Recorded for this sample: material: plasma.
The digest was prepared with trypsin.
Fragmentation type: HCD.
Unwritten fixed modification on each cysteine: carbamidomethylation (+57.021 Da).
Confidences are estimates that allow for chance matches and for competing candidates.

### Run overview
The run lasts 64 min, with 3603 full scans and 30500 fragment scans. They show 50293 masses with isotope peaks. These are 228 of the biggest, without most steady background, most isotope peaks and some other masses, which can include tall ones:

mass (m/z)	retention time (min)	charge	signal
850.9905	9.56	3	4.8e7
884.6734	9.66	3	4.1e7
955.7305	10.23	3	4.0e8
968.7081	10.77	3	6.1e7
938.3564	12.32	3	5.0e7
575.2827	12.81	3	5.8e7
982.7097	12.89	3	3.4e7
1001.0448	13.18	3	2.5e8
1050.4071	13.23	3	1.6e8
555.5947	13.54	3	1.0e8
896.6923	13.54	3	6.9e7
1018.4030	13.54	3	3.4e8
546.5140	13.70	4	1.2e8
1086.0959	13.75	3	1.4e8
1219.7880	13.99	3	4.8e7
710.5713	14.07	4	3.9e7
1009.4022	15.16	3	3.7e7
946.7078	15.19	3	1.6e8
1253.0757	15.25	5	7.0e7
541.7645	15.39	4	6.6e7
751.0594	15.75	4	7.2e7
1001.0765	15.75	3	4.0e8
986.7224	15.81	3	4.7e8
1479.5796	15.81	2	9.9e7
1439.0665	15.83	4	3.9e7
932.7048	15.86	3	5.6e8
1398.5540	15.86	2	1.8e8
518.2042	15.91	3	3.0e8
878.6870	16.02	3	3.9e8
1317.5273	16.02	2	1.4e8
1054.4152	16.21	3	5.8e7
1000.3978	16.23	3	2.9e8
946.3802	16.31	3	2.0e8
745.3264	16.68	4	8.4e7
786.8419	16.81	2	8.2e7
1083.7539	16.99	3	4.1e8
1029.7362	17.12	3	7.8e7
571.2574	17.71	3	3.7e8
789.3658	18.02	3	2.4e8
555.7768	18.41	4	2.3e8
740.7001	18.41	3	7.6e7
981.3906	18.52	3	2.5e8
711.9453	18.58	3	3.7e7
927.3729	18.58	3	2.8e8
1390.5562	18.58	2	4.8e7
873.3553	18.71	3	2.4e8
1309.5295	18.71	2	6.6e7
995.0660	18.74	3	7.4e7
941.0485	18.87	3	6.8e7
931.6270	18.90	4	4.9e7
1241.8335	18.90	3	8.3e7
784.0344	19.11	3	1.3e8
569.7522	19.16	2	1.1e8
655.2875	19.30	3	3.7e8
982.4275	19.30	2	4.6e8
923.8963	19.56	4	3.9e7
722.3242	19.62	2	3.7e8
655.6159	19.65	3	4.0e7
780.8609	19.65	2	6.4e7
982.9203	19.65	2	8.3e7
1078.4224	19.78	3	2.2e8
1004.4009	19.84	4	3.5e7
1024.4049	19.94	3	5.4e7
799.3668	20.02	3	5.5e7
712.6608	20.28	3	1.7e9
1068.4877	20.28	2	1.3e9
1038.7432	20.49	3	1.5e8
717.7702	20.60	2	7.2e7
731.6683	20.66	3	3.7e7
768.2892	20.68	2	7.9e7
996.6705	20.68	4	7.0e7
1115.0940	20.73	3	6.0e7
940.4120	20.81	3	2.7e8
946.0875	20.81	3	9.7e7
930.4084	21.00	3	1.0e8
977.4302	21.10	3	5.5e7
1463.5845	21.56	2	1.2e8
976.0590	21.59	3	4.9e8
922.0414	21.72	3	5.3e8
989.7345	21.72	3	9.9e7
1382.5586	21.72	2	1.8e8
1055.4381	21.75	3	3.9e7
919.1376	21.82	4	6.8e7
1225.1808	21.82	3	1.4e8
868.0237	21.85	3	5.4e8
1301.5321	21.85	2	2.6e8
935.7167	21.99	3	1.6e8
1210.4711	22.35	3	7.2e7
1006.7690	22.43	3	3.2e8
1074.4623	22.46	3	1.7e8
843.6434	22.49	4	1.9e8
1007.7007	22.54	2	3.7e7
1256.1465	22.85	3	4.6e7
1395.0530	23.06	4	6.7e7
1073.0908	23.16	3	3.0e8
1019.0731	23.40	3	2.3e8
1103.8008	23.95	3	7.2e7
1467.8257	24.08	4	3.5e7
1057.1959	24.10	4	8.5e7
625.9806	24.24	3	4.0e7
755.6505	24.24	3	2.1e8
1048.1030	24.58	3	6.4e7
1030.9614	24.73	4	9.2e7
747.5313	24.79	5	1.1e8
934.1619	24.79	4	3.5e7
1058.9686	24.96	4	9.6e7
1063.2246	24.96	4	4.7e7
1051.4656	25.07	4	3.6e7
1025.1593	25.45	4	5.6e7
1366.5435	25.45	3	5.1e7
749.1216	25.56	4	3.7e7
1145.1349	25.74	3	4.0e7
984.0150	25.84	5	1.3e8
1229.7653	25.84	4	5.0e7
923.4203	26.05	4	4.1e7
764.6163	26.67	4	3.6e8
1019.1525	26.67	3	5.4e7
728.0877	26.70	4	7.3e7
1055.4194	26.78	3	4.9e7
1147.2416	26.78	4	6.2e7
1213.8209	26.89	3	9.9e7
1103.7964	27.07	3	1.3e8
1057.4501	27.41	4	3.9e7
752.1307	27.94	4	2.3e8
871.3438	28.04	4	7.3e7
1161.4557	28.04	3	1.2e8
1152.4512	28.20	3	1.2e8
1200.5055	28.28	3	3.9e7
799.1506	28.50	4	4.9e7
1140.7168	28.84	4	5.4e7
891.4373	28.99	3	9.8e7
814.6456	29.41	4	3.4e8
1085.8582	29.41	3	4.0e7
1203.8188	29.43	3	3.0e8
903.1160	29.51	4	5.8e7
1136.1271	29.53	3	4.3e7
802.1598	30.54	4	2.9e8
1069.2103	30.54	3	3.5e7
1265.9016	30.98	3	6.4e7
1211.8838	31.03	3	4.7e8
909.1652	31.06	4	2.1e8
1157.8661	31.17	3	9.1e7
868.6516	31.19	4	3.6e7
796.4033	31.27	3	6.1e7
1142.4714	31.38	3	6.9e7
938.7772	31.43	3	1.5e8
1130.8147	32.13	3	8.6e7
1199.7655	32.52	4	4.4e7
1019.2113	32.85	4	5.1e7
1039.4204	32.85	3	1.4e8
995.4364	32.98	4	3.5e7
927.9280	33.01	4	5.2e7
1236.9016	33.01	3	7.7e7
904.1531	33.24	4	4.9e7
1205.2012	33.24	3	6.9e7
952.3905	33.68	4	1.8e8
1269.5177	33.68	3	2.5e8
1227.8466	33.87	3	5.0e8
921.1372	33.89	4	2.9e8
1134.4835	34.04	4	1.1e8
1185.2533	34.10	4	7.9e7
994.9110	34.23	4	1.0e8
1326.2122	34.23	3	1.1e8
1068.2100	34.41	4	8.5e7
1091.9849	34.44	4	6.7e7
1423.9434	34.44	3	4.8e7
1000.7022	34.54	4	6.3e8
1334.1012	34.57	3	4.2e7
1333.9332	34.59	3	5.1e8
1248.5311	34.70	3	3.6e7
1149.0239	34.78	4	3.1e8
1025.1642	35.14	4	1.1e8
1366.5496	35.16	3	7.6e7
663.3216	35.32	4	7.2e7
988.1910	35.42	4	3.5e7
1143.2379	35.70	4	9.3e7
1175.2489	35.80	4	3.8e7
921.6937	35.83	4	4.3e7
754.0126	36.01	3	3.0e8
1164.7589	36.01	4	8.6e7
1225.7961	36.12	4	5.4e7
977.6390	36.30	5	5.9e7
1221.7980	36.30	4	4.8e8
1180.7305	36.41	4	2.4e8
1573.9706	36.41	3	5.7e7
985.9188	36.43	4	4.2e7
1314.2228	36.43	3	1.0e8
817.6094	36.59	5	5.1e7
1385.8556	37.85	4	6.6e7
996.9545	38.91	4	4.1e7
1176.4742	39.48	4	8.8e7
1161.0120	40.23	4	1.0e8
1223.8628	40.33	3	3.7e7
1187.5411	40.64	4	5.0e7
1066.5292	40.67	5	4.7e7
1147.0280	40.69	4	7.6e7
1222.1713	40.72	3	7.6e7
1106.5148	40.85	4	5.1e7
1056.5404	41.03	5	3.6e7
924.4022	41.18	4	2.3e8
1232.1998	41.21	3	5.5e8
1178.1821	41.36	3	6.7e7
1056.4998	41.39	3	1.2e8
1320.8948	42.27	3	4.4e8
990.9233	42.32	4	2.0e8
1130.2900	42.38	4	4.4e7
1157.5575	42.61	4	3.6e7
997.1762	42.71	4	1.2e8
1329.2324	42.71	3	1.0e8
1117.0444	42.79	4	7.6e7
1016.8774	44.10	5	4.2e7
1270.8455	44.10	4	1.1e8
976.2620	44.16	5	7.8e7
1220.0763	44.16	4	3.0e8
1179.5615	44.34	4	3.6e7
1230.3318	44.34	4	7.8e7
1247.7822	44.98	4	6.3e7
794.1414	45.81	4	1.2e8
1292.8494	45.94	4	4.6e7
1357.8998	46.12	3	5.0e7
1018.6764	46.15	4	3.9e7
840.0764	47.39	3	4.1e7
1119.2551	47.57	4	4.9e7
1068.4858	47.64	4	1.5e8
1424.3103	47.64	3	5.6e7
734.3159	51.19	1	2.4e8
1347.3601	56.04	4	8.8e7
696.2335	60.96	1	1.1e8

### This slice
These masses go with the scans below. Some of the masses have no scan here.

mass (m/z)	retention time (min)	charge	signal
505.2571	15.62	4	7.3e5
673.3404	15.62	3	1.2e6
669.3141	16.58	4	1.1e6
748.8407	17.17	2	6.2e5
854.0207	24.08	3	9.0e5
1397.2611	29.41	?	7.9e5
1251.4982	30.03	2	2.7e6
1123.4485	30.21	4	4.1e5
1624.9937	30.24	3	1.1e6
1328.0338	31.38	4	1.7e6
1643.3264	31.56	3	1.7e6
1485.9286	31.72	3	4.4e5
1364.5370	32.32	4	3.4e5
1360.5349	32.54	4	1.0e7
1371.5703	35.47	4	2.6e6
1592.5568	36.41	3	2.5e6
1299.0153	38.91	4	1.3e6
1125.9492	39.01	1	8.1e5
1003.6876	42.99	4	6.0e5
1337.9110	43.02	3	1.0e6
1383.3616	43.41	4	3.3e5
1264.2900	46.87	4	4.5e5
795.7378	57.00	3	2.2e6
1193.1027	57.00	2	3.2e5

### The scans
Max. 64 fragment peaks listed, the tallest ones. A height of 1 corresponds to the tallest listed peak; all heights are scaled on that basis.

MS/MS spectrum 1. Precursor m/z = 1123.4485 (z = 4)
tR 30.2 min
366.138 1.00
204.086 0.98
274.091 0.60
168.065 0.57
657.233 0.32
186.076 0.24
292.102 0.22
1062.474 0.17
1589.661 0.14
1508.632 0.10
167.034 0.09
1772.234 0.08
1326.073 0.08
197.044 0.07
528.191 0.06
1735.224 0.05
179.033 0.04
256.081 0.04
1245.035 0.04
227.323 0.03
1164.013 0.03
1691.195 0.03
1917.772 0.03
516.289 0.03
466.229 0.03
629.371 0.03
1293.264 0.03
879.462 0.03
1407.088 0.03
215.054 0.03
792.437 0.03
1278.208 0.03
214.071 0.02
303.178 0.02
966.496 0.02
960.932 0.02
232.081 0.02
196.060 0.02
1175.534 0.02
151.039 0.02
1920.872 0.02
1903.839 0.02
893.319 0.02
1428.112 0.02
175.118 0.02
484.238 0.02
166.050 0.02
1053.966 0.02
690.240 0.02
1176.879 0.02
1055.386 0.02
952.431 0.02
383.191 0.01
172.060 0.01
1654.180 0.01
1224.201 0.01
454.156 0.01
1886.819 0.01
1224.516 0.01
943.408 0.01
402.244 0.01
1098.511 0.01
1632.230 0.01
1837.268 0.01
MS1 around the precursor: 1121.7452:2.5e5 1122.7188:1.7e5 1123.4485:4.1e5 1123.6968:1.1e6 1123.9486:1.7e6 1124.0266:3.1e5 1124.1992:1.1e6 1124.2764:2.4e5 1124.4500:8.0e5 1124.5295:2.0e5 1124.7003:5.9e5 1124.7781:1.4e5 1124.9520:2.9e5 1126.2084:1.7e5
Fragment matches: 168.065 HexNAc-2H2O, 175.118 y1, 186.076 HexNAc-H2O, 204.086 HexNAc, 274.091 NeuAc-H2O, 292.102 NeuAc, 303.178 y2, 366.138 HexHexNAc, 402.244 y3, 516.289 y4, 528.191 Hex2HexNAc, 629.371 y5, 657.233 HexHexNAcNeuAc, 792.437 y6, 879.462 y7, 960.932 Y0^2, 966.496 y8, 1062.474 Y1^2, 1164.013 Y2^2, 1245.035 Y3^2, 1326.073 Y4^2, 1407.088 Y5^2, 1920.872 Y0
Rank 1: QNQCFYNSSYLNVQR + an N-glycan of composition HexNAc5Hex6NeuAc2 (+2569.905 Da) (site open) [probable, 90%]

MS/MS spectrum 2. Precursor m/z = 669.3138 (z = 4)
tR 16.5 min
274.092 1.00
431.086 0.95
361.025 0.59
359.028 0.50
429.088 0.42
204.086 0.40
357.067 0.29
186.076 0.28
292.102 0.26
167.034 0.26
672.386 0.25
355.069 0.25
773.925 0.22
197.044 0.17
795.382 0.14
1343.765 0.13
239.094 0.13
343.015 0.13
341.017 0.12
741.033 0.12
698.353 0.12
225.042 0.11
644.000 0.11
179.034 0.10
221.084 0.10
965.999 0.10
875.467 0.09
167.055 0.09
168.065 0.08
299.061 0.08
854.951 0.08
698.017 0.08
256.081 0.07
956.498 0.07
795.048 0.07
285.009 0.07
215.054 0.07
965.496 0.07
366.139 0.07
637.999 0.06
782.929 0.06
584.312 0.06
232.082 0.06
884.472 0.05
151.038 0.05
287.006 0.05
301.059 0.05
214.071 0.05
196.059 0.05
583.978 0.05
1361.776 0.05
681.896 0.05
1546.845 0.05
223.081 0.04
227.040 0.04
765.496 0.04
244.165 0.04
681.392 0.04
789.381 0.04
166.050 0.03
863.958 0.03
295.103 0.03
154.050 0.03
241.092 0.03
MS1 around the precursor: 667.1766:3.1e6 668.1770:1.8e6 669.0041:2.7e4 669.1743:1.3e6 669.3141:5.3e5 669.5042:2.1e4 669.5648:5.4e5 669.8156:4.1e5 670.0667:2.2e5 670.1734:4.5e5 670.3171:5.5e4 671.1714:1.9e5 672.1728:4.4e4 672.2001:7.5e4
Fragment matches: none made
Rank 1: no reliable match

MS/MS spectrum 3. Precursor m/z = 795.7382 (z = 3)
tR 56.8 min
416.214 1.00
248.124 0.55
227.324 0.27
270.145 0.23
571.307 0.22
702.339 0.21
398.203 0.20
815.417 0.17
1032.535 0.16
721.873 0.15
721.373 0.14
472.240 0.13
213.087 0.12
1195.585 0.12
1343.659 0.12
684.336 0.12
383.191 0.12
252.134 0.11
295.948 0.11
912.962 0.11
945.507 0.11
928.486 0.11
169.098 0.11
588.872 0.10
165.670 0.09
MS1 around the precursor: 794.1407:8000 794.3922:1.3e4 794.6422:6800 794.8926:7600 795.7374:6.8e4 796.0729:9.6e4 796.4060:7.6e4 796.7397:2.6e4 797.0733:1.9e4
Fragment matches: 169.098 int PA, 248.124 y2, 252.134 int PAT-18, 270.145 int PAT, 398.203 y4-18, 416.214 y4, 472.240 b5, 571.307 b6, 684.336 y7-18, 702.339 y7, 815.417 y8, 928.486 b9-17, 945.507 b9, 1032.535 b10, 1195.585 b11
Rank 1: AGTELVNFLSYFVELGTQPATQ [probable, 90%]

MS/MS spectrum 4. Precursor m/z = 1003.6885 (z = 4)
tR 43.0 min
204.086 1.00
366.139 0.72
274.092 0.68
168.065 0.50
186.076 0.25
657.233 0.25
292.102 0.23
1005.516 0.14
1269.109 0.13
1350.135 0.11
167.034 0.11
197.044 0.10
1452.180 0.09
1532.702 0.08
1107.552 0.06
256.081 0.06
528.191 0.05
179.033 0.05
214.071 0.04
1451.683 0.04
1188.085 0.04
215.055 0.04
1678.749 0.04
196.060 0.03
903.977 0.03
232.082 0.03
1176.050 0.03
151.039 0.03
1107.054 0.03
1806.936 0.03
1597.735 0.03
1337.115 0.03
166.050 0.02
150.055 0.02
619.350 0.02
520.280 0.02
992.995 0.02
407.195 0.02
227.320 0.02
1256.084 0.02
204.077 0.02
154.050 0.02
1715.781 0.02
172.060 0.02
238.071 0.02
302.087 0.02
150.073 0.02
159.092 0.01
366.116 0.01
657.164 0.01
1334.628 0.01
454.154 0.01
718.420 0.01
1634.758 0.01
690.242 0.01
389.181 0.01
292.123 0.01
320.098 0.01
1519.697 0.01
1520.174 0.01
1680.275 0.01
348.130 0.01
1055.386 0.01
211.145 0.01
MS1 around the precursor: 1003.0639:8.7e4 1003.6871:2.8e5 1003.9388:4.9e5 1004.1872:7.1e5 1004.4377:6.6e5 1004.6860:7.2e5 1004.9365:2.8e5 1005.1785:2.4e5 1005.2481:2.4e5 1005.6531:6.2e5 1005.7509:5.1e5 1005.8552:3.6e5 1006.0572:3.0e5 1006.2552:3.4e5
Fragment matches: 168.065 HexNAc-2H2O, 186.076 HexNAc-H2O, 204.086 HexNAc, 211.145 b2, 274.092 NeuAc-H2O, 292.102 NeuAc, 366.139 HexHexNAc, 389.181 int PYQ, 407.195 y3, 520.280 y4, 528.191 Hex2HexNAc, 619.350 y5, 657.233 HexHexNAcNeuAc, 718.420 y6, 903.977 Y0^2, 1005.516 Y1^2, 1107.054 Y2^2, 1107.552 Y2^2 13C, 1188.085 Y3^2, 1269.109 Y4^2, 1350.135 Y5^2, 1806.936 Y0
Rank 1: LPYQGN[Glycan:HexNAc4Hex5NeuAc2]ATMLVVLMEK [probable, 90%]

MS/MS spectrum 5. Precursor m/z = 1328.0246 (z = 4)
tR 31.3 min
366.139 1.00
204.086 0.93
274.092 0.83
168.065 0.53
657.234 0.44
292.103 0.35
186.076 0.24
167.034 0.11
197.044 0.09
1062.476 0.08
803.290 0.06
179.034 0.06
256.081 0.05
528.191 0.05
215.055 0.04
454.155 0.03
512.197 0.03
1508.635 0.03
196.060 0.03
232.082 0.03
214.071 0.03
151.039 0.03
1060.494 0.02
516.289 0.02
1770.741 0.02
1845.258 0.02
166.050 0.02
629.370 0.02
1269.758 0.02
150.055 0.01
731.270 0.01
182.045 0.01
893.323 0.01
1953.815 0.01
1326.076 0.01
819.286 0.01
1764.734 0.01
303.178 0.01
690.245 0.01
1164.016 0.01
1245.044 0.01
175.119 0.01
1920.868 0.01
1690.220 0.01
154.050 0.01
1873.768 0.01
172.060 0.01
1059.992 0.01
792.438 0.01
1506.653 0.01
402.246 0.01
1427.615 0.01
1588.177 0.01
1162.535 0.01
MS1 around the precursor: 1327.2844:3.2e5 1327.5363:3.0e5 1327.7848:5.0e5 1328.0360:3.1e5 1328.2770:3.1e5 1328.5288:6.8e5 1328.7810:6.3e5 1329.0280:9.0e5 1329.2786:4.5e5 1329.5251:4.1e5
Fragment matches: 168.065 HexNAc-2H2O, 175.119 y1, 186.076 HexNAc-H2O, 204.086 HexNAc, 274.092 NeuAc-H2O, 292.103 NeuAc, 303.178 y2, 366.139 HexHexNAc, 402.246 y3, 516.289 y4, 528.191 Hex2HexNAc, 629.370 y5, 657.234 HexHexNAcNeuAc, 792.438 y6, 1062.476 Y1^2, 1164.016 Y2^2, 1245.044 Y3^2, 1326.076 Y4^2, 1920.868 Y0
Rank 1: QNQCFYNSSYLNVQR carrying about 3388 Da of N-glycan of unsettled composition [probable, 90%]

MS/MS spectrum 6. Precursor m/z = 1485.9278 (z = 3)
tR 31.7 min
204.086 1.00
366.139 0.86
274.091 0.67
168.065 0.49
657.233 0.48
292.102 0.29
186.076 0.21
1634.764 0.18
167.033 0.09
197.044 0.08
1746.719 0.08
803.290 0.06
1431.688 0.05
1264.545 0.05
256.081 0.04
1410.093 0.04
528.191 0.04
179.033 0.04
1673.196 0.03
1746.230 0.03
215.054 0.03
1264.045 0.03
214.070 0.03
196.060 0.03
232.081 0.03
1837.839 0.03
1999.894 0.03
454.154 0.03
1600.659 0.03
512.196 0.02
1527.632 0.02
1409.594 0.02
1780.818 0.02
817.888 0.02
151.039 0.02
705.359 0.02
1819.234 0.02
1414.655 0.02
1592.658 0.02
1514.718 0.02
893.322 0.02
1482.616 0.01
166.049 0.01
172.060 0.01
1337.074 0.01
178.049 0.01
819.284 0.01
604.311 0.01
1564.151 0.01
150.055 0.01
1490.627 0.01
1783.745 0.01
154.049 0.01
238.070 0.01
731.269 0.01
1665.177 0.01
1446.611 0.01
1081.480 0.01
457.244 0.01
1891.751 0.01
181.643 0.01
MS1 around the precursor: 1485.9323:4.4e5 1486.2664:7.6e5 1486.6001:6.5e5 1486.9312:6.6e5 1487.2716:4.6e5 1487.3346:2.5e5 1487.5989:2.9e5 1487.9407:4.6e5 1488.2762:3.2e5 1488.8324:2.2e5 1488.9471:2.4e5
Fragment matches: 168.065 HexNAc-2H2O, 186.076 HexNAc-H2O, 204.086 HexNAc, 274.091 NeuAc-H2O, 292.102 NeuAc, 366.139 HexHexNAc, 457.244 y3, 512.196 HexHexNAcFuc, 528.191 Hex2HexNAc, 604.311 y4, 657.233 HexHexNAcNeuAc, 705.359 y5, 817.888 Y1^2, 1081.480 Y4^2, 1431.688 Y0, 1634.764 Y1, 1780.818 Y1+Fuc, 1837.839 Y2, 1999.894 Y3
Rank 1: LNAENNATFYFK, glycosylated (about 3024 Da of glycan, composition uncertain) [probable, 90%]

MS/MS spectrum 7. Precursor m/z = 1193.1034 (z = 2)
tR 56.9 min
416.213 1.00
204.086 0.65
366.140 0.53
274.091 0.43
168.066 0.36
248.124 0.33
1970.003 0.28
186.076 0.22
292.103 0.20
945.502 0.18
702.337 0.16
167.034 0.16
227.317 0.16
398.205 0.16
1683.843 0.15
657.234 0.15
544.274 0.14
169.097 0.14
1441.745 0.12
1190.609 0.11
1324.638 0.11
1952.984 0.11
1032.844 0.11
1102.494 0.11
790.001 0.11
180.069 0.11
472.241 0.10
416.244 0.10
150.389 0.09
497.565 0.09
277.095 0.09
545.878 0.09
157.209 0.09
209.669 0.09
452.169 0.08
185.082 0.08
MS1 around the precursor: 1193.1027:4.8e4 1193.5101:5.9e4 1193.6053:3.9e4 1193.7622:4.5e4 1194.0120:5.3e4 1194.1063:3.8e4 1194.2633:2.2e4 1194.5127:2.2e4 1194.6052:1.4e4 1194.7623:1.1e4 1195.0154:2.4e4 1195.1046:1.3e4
The same neutral mass as scan 3, in a different charge state and at about the same time. Recurring here: that scan's b5, b9, y2, y4 and y7.
Fragment matches: 169.097 int PA, 248.124 y2, 398.205 y4-18, 416.213 y4, 472.241 b5, 544.274 y5, 702.337 y7, 945.502 b9, 1190.609 y11, 1324.638 b12-18, 1441.745 b13, 1683.843 b15, 1952.984 b18-17, 1970.003 b18
Rank 1: AGTELVNFLSYFVELGTQPATQ [probable, 90%]

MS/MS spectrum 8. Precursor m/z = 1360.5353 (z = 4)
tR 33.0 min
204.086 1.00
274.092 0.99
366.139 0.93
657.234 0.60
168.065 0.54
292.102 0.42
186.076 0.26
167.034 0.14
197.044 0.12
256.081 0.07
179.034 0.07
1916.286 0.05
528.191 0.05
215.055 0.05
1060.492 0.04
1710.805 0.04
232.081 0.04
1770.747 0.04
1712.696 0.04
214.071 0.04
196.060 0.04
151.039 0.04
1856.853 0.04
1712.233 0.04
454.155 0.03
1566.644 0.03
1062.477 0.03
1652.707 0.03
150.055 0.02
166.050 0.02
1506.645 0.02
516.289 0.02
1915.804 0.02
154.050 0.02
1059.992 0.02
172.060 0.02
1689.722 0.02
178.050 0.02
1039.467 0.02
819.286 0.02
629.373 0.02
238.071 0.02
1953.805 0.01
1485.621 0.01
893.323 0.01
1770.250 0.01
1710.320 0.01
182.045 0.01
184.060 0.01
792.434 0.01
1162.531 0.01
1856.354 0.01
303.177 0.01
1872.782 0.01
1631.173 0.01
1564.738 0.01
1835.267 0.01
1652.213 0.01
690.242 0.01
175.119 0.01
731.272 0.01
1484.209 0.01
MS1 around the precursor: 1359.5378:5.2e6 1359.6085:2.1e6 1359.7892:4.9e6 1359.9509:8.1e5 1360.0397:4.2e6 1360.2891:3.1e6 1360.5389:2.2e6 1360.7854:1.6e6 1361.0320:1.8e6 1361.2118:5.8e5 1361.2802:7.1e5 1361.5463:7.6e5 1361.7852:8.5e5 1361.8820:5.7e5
Fragment matches: none made
Rank 1: unknown

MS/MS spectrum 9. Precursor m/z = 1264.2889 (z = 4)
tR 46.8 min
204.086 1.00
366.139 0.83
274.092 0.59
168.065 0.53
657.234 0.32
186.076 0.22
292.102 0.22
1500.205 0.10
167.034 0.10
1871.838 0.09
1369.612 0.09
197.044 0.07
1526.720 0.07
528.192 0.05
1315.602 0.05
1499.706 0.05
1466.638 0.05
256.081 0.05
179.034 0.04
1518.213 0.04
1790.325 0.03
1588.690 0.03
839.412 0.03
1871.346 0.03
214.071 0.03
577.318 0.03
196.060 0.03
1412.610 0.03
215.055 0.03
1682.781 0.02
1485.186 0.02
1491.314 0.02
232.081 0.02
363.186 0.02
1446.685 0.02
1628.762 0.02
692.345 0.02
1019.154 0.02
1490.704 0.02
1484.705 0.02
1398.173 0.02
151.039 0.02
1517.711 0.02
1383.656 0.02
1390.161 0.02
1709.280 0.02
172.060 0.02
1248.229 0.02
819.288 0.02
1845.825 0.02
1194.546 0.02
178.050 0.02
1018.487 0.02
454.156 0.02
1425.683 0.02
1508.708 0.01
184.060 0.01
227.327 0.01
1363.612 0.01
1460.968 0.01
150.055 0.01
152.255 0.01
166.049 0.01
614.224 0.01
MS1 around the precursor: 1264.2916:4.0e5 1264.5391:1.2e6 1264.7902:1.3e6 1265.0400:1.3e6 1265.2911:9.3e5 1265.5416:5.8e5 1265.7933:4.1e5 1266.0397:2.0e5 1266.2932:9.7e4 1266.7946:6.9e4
Fragment matches: none made
Rank 1: none found

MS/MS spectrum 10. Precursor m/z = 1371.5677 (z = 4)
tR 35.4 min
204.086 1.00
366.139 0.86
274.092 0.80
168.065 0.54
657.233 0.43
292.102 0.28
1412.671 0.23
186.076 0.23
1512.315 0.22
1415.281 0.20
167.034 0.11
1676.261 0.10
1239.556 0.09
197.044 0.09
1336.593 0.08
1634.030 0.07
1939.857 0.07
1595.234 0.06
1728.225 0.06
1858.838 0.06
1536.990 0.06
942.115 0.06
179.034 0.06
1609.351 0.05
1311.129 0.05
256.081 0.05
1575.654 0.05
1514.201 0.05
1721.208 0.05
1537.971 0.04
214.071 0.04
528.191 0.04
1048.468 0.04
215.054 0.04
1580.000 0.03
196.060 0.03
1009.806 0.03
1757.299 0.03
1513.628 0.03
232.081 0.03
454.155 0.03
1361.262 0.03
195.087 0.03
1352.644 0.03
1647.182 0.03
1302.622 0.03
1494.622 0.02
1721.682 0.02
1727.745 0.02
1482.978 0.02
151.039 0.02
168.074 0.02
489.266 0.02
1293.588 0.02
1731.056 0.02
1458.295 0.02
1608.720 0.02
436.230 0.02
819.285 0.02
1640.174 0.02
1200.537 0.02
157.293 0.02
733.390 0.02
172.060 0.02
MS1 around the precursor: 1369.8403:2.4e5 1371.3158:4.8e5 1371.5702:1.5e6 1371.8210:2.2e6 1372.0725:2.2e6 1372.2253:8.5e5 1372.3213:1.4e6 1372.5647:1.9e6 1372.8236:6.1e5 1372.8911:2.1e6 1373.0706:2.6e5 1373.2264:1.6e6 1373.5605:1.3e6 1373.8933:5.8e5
Fragment matches: none made
Rank 1: none found

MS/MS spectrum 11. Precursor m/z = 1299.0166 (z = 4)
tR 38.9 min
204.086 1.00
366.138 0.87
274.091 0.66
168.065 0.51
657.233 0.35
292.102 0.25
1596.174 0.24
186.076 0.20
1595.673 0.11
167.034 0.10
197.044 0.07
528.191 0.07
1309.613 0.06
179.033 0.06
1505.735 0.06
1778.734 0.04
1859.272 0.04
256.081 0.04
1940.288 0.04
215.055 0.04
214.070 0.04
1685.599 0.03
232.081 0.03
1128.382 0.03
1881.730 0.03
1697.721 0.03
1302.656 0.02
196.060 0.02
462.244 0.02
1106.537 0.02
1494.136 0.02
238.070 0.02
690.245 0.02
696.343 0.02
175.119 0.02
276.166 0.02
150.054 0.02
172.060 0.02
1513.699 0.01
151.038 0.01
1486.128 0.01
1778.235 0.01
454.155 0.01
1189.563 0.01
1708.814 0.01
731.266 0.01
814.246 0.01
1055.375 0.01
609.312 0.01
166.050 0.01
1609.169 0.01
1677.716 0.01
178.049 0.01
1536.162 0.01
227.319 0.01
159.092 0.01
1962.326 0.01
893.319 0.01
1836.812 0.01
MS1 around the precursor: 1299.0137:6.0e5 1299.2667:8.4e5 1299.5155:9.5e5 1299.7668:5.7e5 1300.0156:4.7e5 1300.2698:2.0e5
Fragment matches: 159.092 immonium W, 168.065 HexNAc-2H2O, 175.119 y1, 186.076 HexNAc-H2O, 204.086 HexNAc, 274.091 NeuAc-H2O, 276.166 y2, 292.102 NeuAc, 366.138 HexHexNAc, 462.244 y3, 528.191 Hex2HexNAc, 609.312 y4, 657.233 HexHexNAcNeuAc, 696.343 y5, 814.246 b7, 1106.537 y9, 1128.382 b9, 1302.656 y11, 1494.136 Y0^2, 1595.673 Y1^2, 1596.174 Y1^2 13C, 1685.599 b15, 1778.235 Y3^2, 1778.734 Y3^2 13C, 1859.272 Y4^2, 1881.730 b17, 1940.288 Y5^2
Rank 1: GCSCFSDWQGPGCSVPVPAN[Glycan:HexNAc4Hex5NeuAc2]QSFWTR selected as M+1 [probable, 90%]

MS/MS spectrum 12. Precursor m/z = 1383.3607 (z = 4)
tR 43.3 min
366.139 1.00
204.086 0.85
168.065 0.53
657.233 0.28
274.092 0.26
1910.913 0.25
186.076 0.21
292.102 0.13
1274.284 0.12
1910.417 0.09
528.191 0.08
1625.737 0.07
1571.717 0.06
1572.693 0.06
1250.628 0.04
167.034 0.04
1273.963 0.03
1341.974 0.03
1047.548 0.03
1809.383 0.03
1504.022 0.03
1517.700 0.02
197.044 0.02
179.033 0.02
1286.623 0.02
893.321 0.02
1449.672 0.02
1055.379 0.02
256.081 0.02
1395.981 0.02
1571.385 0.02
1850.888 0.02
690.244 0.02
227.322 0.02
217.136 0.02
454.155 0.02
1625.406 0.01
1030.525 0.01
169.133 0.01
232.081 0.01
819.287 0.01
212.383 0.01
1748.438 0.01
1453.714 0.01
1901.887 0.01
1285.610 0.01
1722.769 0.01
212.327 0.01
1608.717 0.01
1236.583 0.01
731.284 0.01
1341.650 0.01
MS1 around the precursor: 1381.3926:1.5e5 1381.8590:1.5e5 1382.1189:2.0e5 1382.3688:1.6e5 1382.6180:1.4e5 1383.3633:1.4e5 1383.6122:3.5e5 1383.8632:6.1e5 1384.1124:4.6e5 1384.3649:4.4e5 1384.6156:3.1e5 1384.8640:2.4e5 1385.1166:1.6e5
Fragment matches: none made
Rank 1: unassigned

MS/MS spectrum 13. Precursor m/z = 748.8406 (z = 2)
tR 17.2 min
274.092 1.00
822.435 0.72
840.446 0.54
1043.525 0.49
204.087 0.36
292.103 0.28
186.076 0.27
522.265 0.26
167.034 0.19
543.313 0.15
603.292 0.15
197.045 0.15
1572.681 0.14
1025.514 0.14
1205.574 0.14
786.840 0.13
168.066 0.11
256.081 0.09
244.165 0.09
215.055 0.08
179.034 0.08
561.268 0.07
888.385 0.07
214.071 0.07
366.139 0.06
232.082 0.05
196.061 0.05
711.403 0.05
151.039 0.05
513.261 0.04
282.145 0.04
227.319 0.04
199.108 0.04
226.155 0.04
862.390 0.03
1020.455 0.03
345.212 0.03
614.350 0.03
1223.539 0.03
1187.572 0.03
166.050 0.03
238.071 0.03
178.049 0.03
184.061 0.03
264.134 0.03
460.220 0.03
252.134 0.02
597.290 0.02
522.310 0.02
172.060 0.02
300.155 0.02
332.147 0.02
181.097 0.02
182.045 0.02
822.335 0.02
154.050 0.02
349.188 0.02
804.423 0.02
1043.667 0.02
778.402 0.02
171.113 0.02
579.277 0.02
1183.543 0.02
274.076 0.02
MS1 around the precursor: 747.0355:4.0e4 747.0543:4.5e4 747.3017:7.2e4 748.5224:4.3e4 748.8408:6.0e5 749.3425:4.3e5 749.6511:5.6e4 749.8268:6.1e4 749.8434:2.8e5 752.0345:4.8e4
Fragment matches: 168.066 HexNAc-2H2O, 186.076 HexNAc-H2O, 199.108 a2, 204.087 HexNAc, 226.155 y2-18, 244.165 y2, 274.092 NeuAc-H2O, 282.145 int PTT-18, 292.103 NeuAc, 300.155 int PTT, 345.212 y3, 366.139 HexHexNAc, 522.265 Y1^2, 543.313 y5, 579.277 b6-18, 597.290 b6, 614.350 y6, 711.403 y7, 840.446 Y0, 1043.525 Y1
Rank 1: EPAPTTPK with O-linked sugar of composition HexNAc1Hex1NeuAc1 (+656.228 Da) (unlocalised) [probable, 90%]

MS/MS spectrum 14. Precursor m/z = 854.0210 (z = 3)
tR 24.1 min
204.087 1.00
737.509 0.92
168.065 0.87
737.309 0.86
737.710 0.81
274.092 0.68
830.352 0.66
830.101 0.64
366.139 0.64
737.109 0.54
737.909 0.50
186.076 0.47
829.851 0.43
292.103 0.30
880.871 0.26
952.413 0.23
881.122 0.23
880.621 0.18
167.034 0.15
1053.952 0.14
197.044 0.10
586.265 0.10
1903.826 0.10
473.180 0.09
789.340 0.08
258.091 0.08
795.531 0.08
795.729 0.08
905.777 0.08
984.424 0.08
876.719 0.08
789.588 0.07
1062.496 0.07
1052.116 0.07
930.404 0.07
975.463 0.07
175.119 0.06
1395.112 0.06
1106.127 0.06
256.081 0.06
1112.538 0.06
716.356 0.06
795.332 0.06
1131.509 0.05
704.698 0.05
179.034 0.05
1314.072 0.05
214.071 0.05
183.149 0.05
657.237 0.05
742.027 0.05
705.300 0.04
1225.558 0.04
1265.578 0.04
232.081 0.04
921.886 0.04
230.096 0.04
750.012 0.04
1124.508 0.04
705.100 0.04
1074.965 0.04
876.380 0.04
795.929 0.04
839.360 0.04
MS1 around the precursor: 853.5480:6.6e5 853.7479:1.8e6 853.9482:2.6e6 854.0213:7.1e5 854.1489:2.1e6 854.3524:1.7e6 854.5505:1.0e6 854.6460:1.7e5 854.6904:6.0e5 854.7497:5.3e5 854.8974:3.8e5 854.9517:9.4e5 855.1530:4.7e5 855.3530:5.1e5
Fragment matches: none made
Rank 1: no confident match

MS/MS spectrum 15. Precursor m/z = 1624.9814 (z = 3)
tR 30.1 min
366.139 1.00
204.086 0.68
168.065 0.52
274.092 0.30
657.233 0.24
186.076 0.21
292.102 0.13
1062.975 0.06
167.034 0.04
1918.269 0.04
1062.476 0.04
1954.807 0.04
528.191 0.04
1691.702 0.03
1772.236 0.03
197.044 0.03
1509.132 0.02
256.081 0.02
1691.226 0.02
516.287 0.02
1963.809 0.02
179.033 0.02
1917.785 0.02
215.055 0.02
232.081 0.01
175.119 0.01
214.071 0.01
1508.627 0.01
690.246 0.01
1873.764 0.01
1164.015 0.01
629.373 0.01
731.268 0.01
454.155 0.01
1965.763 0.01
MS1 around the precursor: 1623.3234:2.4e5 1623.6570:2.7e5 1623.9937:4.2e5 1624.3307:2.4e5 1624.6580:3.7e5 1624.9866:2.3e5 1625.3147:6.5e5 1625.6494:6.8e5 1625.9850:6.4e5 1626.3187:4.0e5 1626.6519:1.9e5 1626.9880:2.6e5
Fragment matches: 168.065 HexNAc-2H2O, 175.119 y1, 186.076 HexNAc-H2O, 204.086 HexNAc, 274.092 NeuAc-H2O, 292.102 NeuAc, 366.139 HexHexNAc, 516.287 y4, 528.191 Hex2HexNAc, 629.373 y5, 657.233 HexHexNAcNeuAc, 1062.476 Y1^2, 1062.975 Y1^2 13C, 1164.015 Y2^2
Rank 1: QNQCFYNSSYLNVQR with an N-glycan of about 2952 Da, composition not settled [probable, 90%]

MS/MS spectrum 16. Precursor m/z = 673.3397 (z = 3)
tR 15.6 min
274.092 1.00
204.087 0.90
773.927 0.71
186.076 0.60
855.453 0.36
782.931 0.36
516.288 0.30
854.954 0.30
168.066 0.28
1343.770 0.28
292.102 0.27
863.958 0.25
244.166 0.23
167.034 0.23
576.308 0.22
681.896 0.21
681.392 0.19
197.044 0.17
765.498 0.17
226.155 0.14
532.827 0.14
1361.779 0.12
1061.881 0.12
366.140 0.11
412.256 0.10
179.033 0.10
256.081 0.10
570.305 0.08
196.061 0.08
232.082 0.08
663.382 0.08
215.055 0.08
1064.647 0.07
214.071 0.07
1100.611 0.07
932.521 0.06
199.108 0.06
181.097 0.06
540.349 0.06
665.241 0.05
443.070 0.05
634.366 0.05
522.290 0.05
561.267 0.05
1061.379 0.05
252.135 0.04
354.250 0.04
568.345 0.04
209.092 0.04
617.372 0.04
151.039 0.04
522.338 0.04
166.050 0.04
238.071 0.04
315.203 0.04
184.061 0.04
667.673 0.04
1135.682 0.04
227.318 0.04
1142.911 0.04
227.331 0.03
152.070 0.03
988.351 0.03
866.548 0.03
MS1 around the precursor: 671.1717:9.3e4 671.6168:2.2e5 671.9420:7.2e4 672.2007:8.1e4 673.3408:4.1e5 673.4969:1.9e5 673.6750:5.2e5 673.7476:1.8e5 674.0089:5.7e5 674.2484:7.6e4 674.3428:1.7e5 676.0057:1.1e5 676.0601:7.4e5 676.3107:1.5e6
Fragment matches: 168.066 HexNAc-2H2O, 186.076 HexNAc-H2O, 199.108 a2, 204.087 HexNAc, 209.092 b2-18, 226.155 y2-18, 244.166 y2, 274.092 NeuAc-H2O, 292.102 NeuAc, 315.203 y3, 354.250 int PKK, 366.140 HexHexNAc, 412.256 y4, 522.290 Y1^3, 522.338 int PKKPA, 532.827 y10^2, 540.349 y5, 568.345 y11^2, 681.392 Y0^2, 681.896 Y0^2 13C, 765.498 y7, 782.931 Y1^2, 866.548 y8, 932.521 b9-18, 1064.647 y10, 1100.611 b11-18, 1135.682 y11, 1361.779 Y0
Rank 1: EPAPTTPKKPAPK + O-linked sugar of composition HexNAc1Hex1NeuAc1 (+656.228 Da) (site open) [probable, 90%]

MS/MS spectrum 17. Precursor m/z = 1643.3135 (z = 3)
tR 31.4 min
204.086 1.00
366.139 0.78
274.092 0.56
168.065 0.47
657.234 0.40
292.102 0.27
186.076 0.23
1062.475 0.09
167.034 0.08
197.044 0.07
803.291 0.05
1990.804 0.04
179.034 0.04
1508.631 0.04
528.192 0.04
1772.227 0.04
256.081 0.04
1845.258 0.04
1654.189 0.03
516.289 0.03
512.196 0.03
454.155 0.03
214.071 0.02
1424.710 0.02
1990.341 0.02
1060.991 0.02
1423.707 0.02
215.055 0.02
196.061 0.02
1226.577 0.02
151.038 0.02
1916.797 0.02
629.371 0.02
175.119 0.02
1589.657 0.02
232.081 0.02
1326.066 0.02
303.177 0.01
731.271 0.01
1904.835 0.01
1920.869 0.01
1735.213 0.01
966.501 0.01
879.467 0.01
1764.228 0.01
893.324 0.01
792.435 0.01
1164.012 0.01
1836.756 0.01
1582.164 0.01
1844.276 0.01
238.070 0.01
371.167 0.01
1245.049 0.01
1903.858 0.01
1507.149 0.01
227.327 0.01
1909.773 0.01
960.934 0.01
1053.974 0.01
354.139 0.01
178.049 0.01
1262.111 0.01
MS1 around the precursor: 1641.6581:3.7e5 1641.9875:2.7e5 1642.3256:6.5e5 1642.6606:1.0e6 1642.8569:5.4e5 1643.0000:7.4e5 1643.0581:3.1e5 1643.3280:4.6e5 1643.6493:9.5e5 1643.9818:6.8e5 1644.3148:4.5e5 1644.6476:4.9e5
Fragment matches: 168.065 HexNAc-2H2O, 175.119 y1, 186.076 HexNAc-H2O, 204.086 HexNAc, 274.092 NeuAc-H2O, 292.102 NeuAc, 303.177 y2, 354.139 b3-17, 366.139 HexHexNAc, 371.167 b3, 512.196 HexHexNAcFuc, 516.289 y4, 528.192 Hex2HexNAc, 629.371 y5, 657.234 HexHexNAcNeuAc, 792.435 y6, 879.467 y7, 960.934 Y0^2, 966.501 y8, 1062.475 Y1^2, 1164.012 Y2^2, 1226.577 y10-17, 1245.049 Y3^2, 1326.066 Y4^2, 1920.869 Y0
Rank 1: QNQCFYNSSYLNVQR with an N-glycan of composition HexNAc5Hex6Fuc1NeuAc3 (+3007.058 Da); the site is not settled [probable, 90%]

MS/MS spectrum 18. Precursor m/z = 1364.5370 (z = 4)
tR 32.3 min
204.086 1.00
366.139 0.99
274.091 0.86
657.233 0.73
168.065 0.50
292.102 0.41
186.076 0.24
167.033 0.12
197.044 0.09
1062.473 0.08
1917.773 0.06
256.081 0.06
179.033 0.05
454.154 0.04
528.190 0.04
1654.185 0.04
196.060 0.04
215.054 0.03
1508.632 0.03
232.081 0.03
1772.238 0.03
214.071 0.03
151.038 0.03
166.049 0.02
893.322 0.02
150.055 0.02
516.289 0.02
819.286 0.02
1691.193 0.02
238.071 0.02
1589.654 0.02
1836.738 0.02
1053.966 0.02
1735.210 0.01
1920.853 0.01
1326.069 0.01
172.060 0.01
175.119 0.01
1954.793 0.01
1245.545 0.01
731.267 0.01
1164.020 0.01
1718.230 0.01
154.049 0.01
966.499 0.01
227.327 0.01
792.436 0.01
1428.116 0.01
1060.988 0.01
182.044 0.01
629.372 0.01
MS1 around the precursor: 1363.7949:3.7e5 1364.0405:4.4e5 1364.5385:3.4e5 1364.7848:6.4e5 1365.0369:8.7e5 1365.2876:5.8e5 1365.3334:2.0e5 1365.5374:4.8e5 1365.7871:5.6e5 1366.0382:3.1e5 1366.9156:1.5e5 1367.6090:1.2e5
Fragment matches: 168.065 HexNAc-2H2O, 175.119 y1, 186.076 HexNAc-H2O, 204.086 HexNAc, 274.091 NeuAc-H2O, 292.102 NeuAc, 366.139 HexHexNAc, 516.289 y4, 528.190 Hex2HexNAc, 629.372 y5, 657.233 HexHexNAcNeuAc, 792.436 y6, 966.499 y8, 1062.473 Y1^2, 1164.020 Y2^2, 1326.069 Y4^2, 1920.853 Y0
Rank 1: QNQCFYNSSYLNVQR with an N-glycan of about 3534 Da, composition not settled [probable, 90%]

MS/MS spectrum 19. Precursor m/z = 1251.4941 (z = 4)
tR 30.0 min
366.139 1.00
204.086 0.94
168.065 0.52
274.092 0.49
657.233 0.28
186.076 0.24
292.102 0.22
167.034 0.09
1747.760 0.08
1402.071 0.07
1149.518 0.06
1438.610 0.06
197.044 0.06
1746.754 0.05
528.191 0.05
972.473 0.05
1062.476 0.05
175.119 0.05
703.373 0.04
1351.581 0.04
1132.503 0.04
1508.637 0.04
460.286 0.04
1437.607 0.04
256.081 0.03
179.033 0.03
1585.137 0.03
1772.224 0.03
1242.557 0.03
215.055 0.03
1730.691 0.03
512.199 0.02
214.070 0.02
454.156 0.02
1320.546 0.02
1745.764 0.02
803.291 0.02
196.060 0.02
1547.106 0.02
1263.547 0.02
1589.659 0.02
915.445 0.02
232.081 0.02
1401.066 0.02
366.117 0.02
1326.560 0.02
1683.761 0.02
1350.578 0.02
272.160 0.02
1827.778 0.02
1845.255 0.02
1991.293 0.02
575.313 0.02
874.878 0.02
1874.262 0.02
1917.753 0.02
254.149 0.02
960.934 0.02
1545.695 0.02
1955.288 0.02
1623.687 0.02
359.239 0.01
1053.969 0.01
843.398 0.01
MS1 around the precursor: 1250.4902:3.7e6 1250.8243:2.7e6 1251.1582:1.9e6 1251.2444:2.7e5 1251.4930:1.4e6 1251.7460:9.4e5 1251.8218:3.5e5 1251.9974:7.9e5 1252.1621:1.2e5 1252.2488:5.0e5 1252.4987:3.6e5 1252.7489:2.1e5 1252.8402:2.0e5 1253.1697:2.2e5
Fragment matches: none made
Rank 1: unidentified

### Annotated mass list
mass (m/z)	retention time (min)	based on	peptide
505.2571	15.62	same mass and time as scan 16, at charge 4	EPAPTTPKKPAPK with O-linked sugar of composition HexNAc1Hex1NeuAc1 (+656.228 Da) (unlocalised)
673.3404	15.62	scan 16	EPAPTTPKKPAPK, carrying O-linked sugar of composition HexNAc1Hex1NeuAc1 (+656.228 Da) at an undetermined site
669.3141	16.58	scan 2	unlabelled
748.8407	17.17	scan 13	EPAPTTPK, carrying O-linked sugar of composition HexNAc1Hex1NeuAc1 (+656.228 Da) at an undetermined site
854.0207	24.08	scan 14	unlabelled
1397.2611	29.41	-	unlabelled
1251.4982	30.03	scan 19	unlabelled
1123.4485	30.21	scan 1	QNQCFYNSSYLNVQR plus an N-glycan of composition HexNAc5Hex6NeuAc2 (+2569.905 Da), site not determined
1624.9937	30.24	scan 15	QNQCFYNSSYLNVQR carrying about 2952 Da of N-glycan of unsettled composition
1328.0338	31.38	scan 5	QNQCFYNSSYLNVQR plus an N-glycan near 3388 Da; its composition is open
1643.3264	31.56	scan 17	QNQCFYNSSYLNVQR with an N-glycan of composition HexNAc5Hex6Fuc1NeuAc3 (+3007.058 Da); the site is not settled
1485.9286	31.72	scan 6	LNAENNATFYFK plus an N-glycan near 3024 Da; its composition is open
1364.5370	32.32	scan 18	QNQCFYNSSYLNVQR carrying about 3534 Da of N-glycan of unsettled composition
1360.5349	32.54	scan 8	unlabelled
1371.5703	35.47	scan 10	unlabelled
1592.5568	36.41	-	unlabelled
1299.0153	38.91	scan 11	GCSCFSDWQGPGCSVPVPAN[Glycan:HexNAc4Hex5NeuAc2]QSFWTR selected as M+1
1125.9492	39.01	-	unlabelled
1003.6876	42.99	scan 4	LPYQGN[Glycan:HexNAc4Hex5NeuAc2]ATMLVVLMEK
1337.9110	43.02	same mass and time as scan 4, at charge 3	LPYQGN[Glycan:HexNAc4Hex5NeuAc2]ATMLVVLMEK
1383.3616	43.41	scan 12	unlabelled
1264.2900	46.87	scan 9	unlabelled
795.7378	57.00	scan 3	AGTELVNFLSYFVELGTQPATQ
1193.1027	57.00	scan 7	AGTELVNFLSYFVELGTQPATQ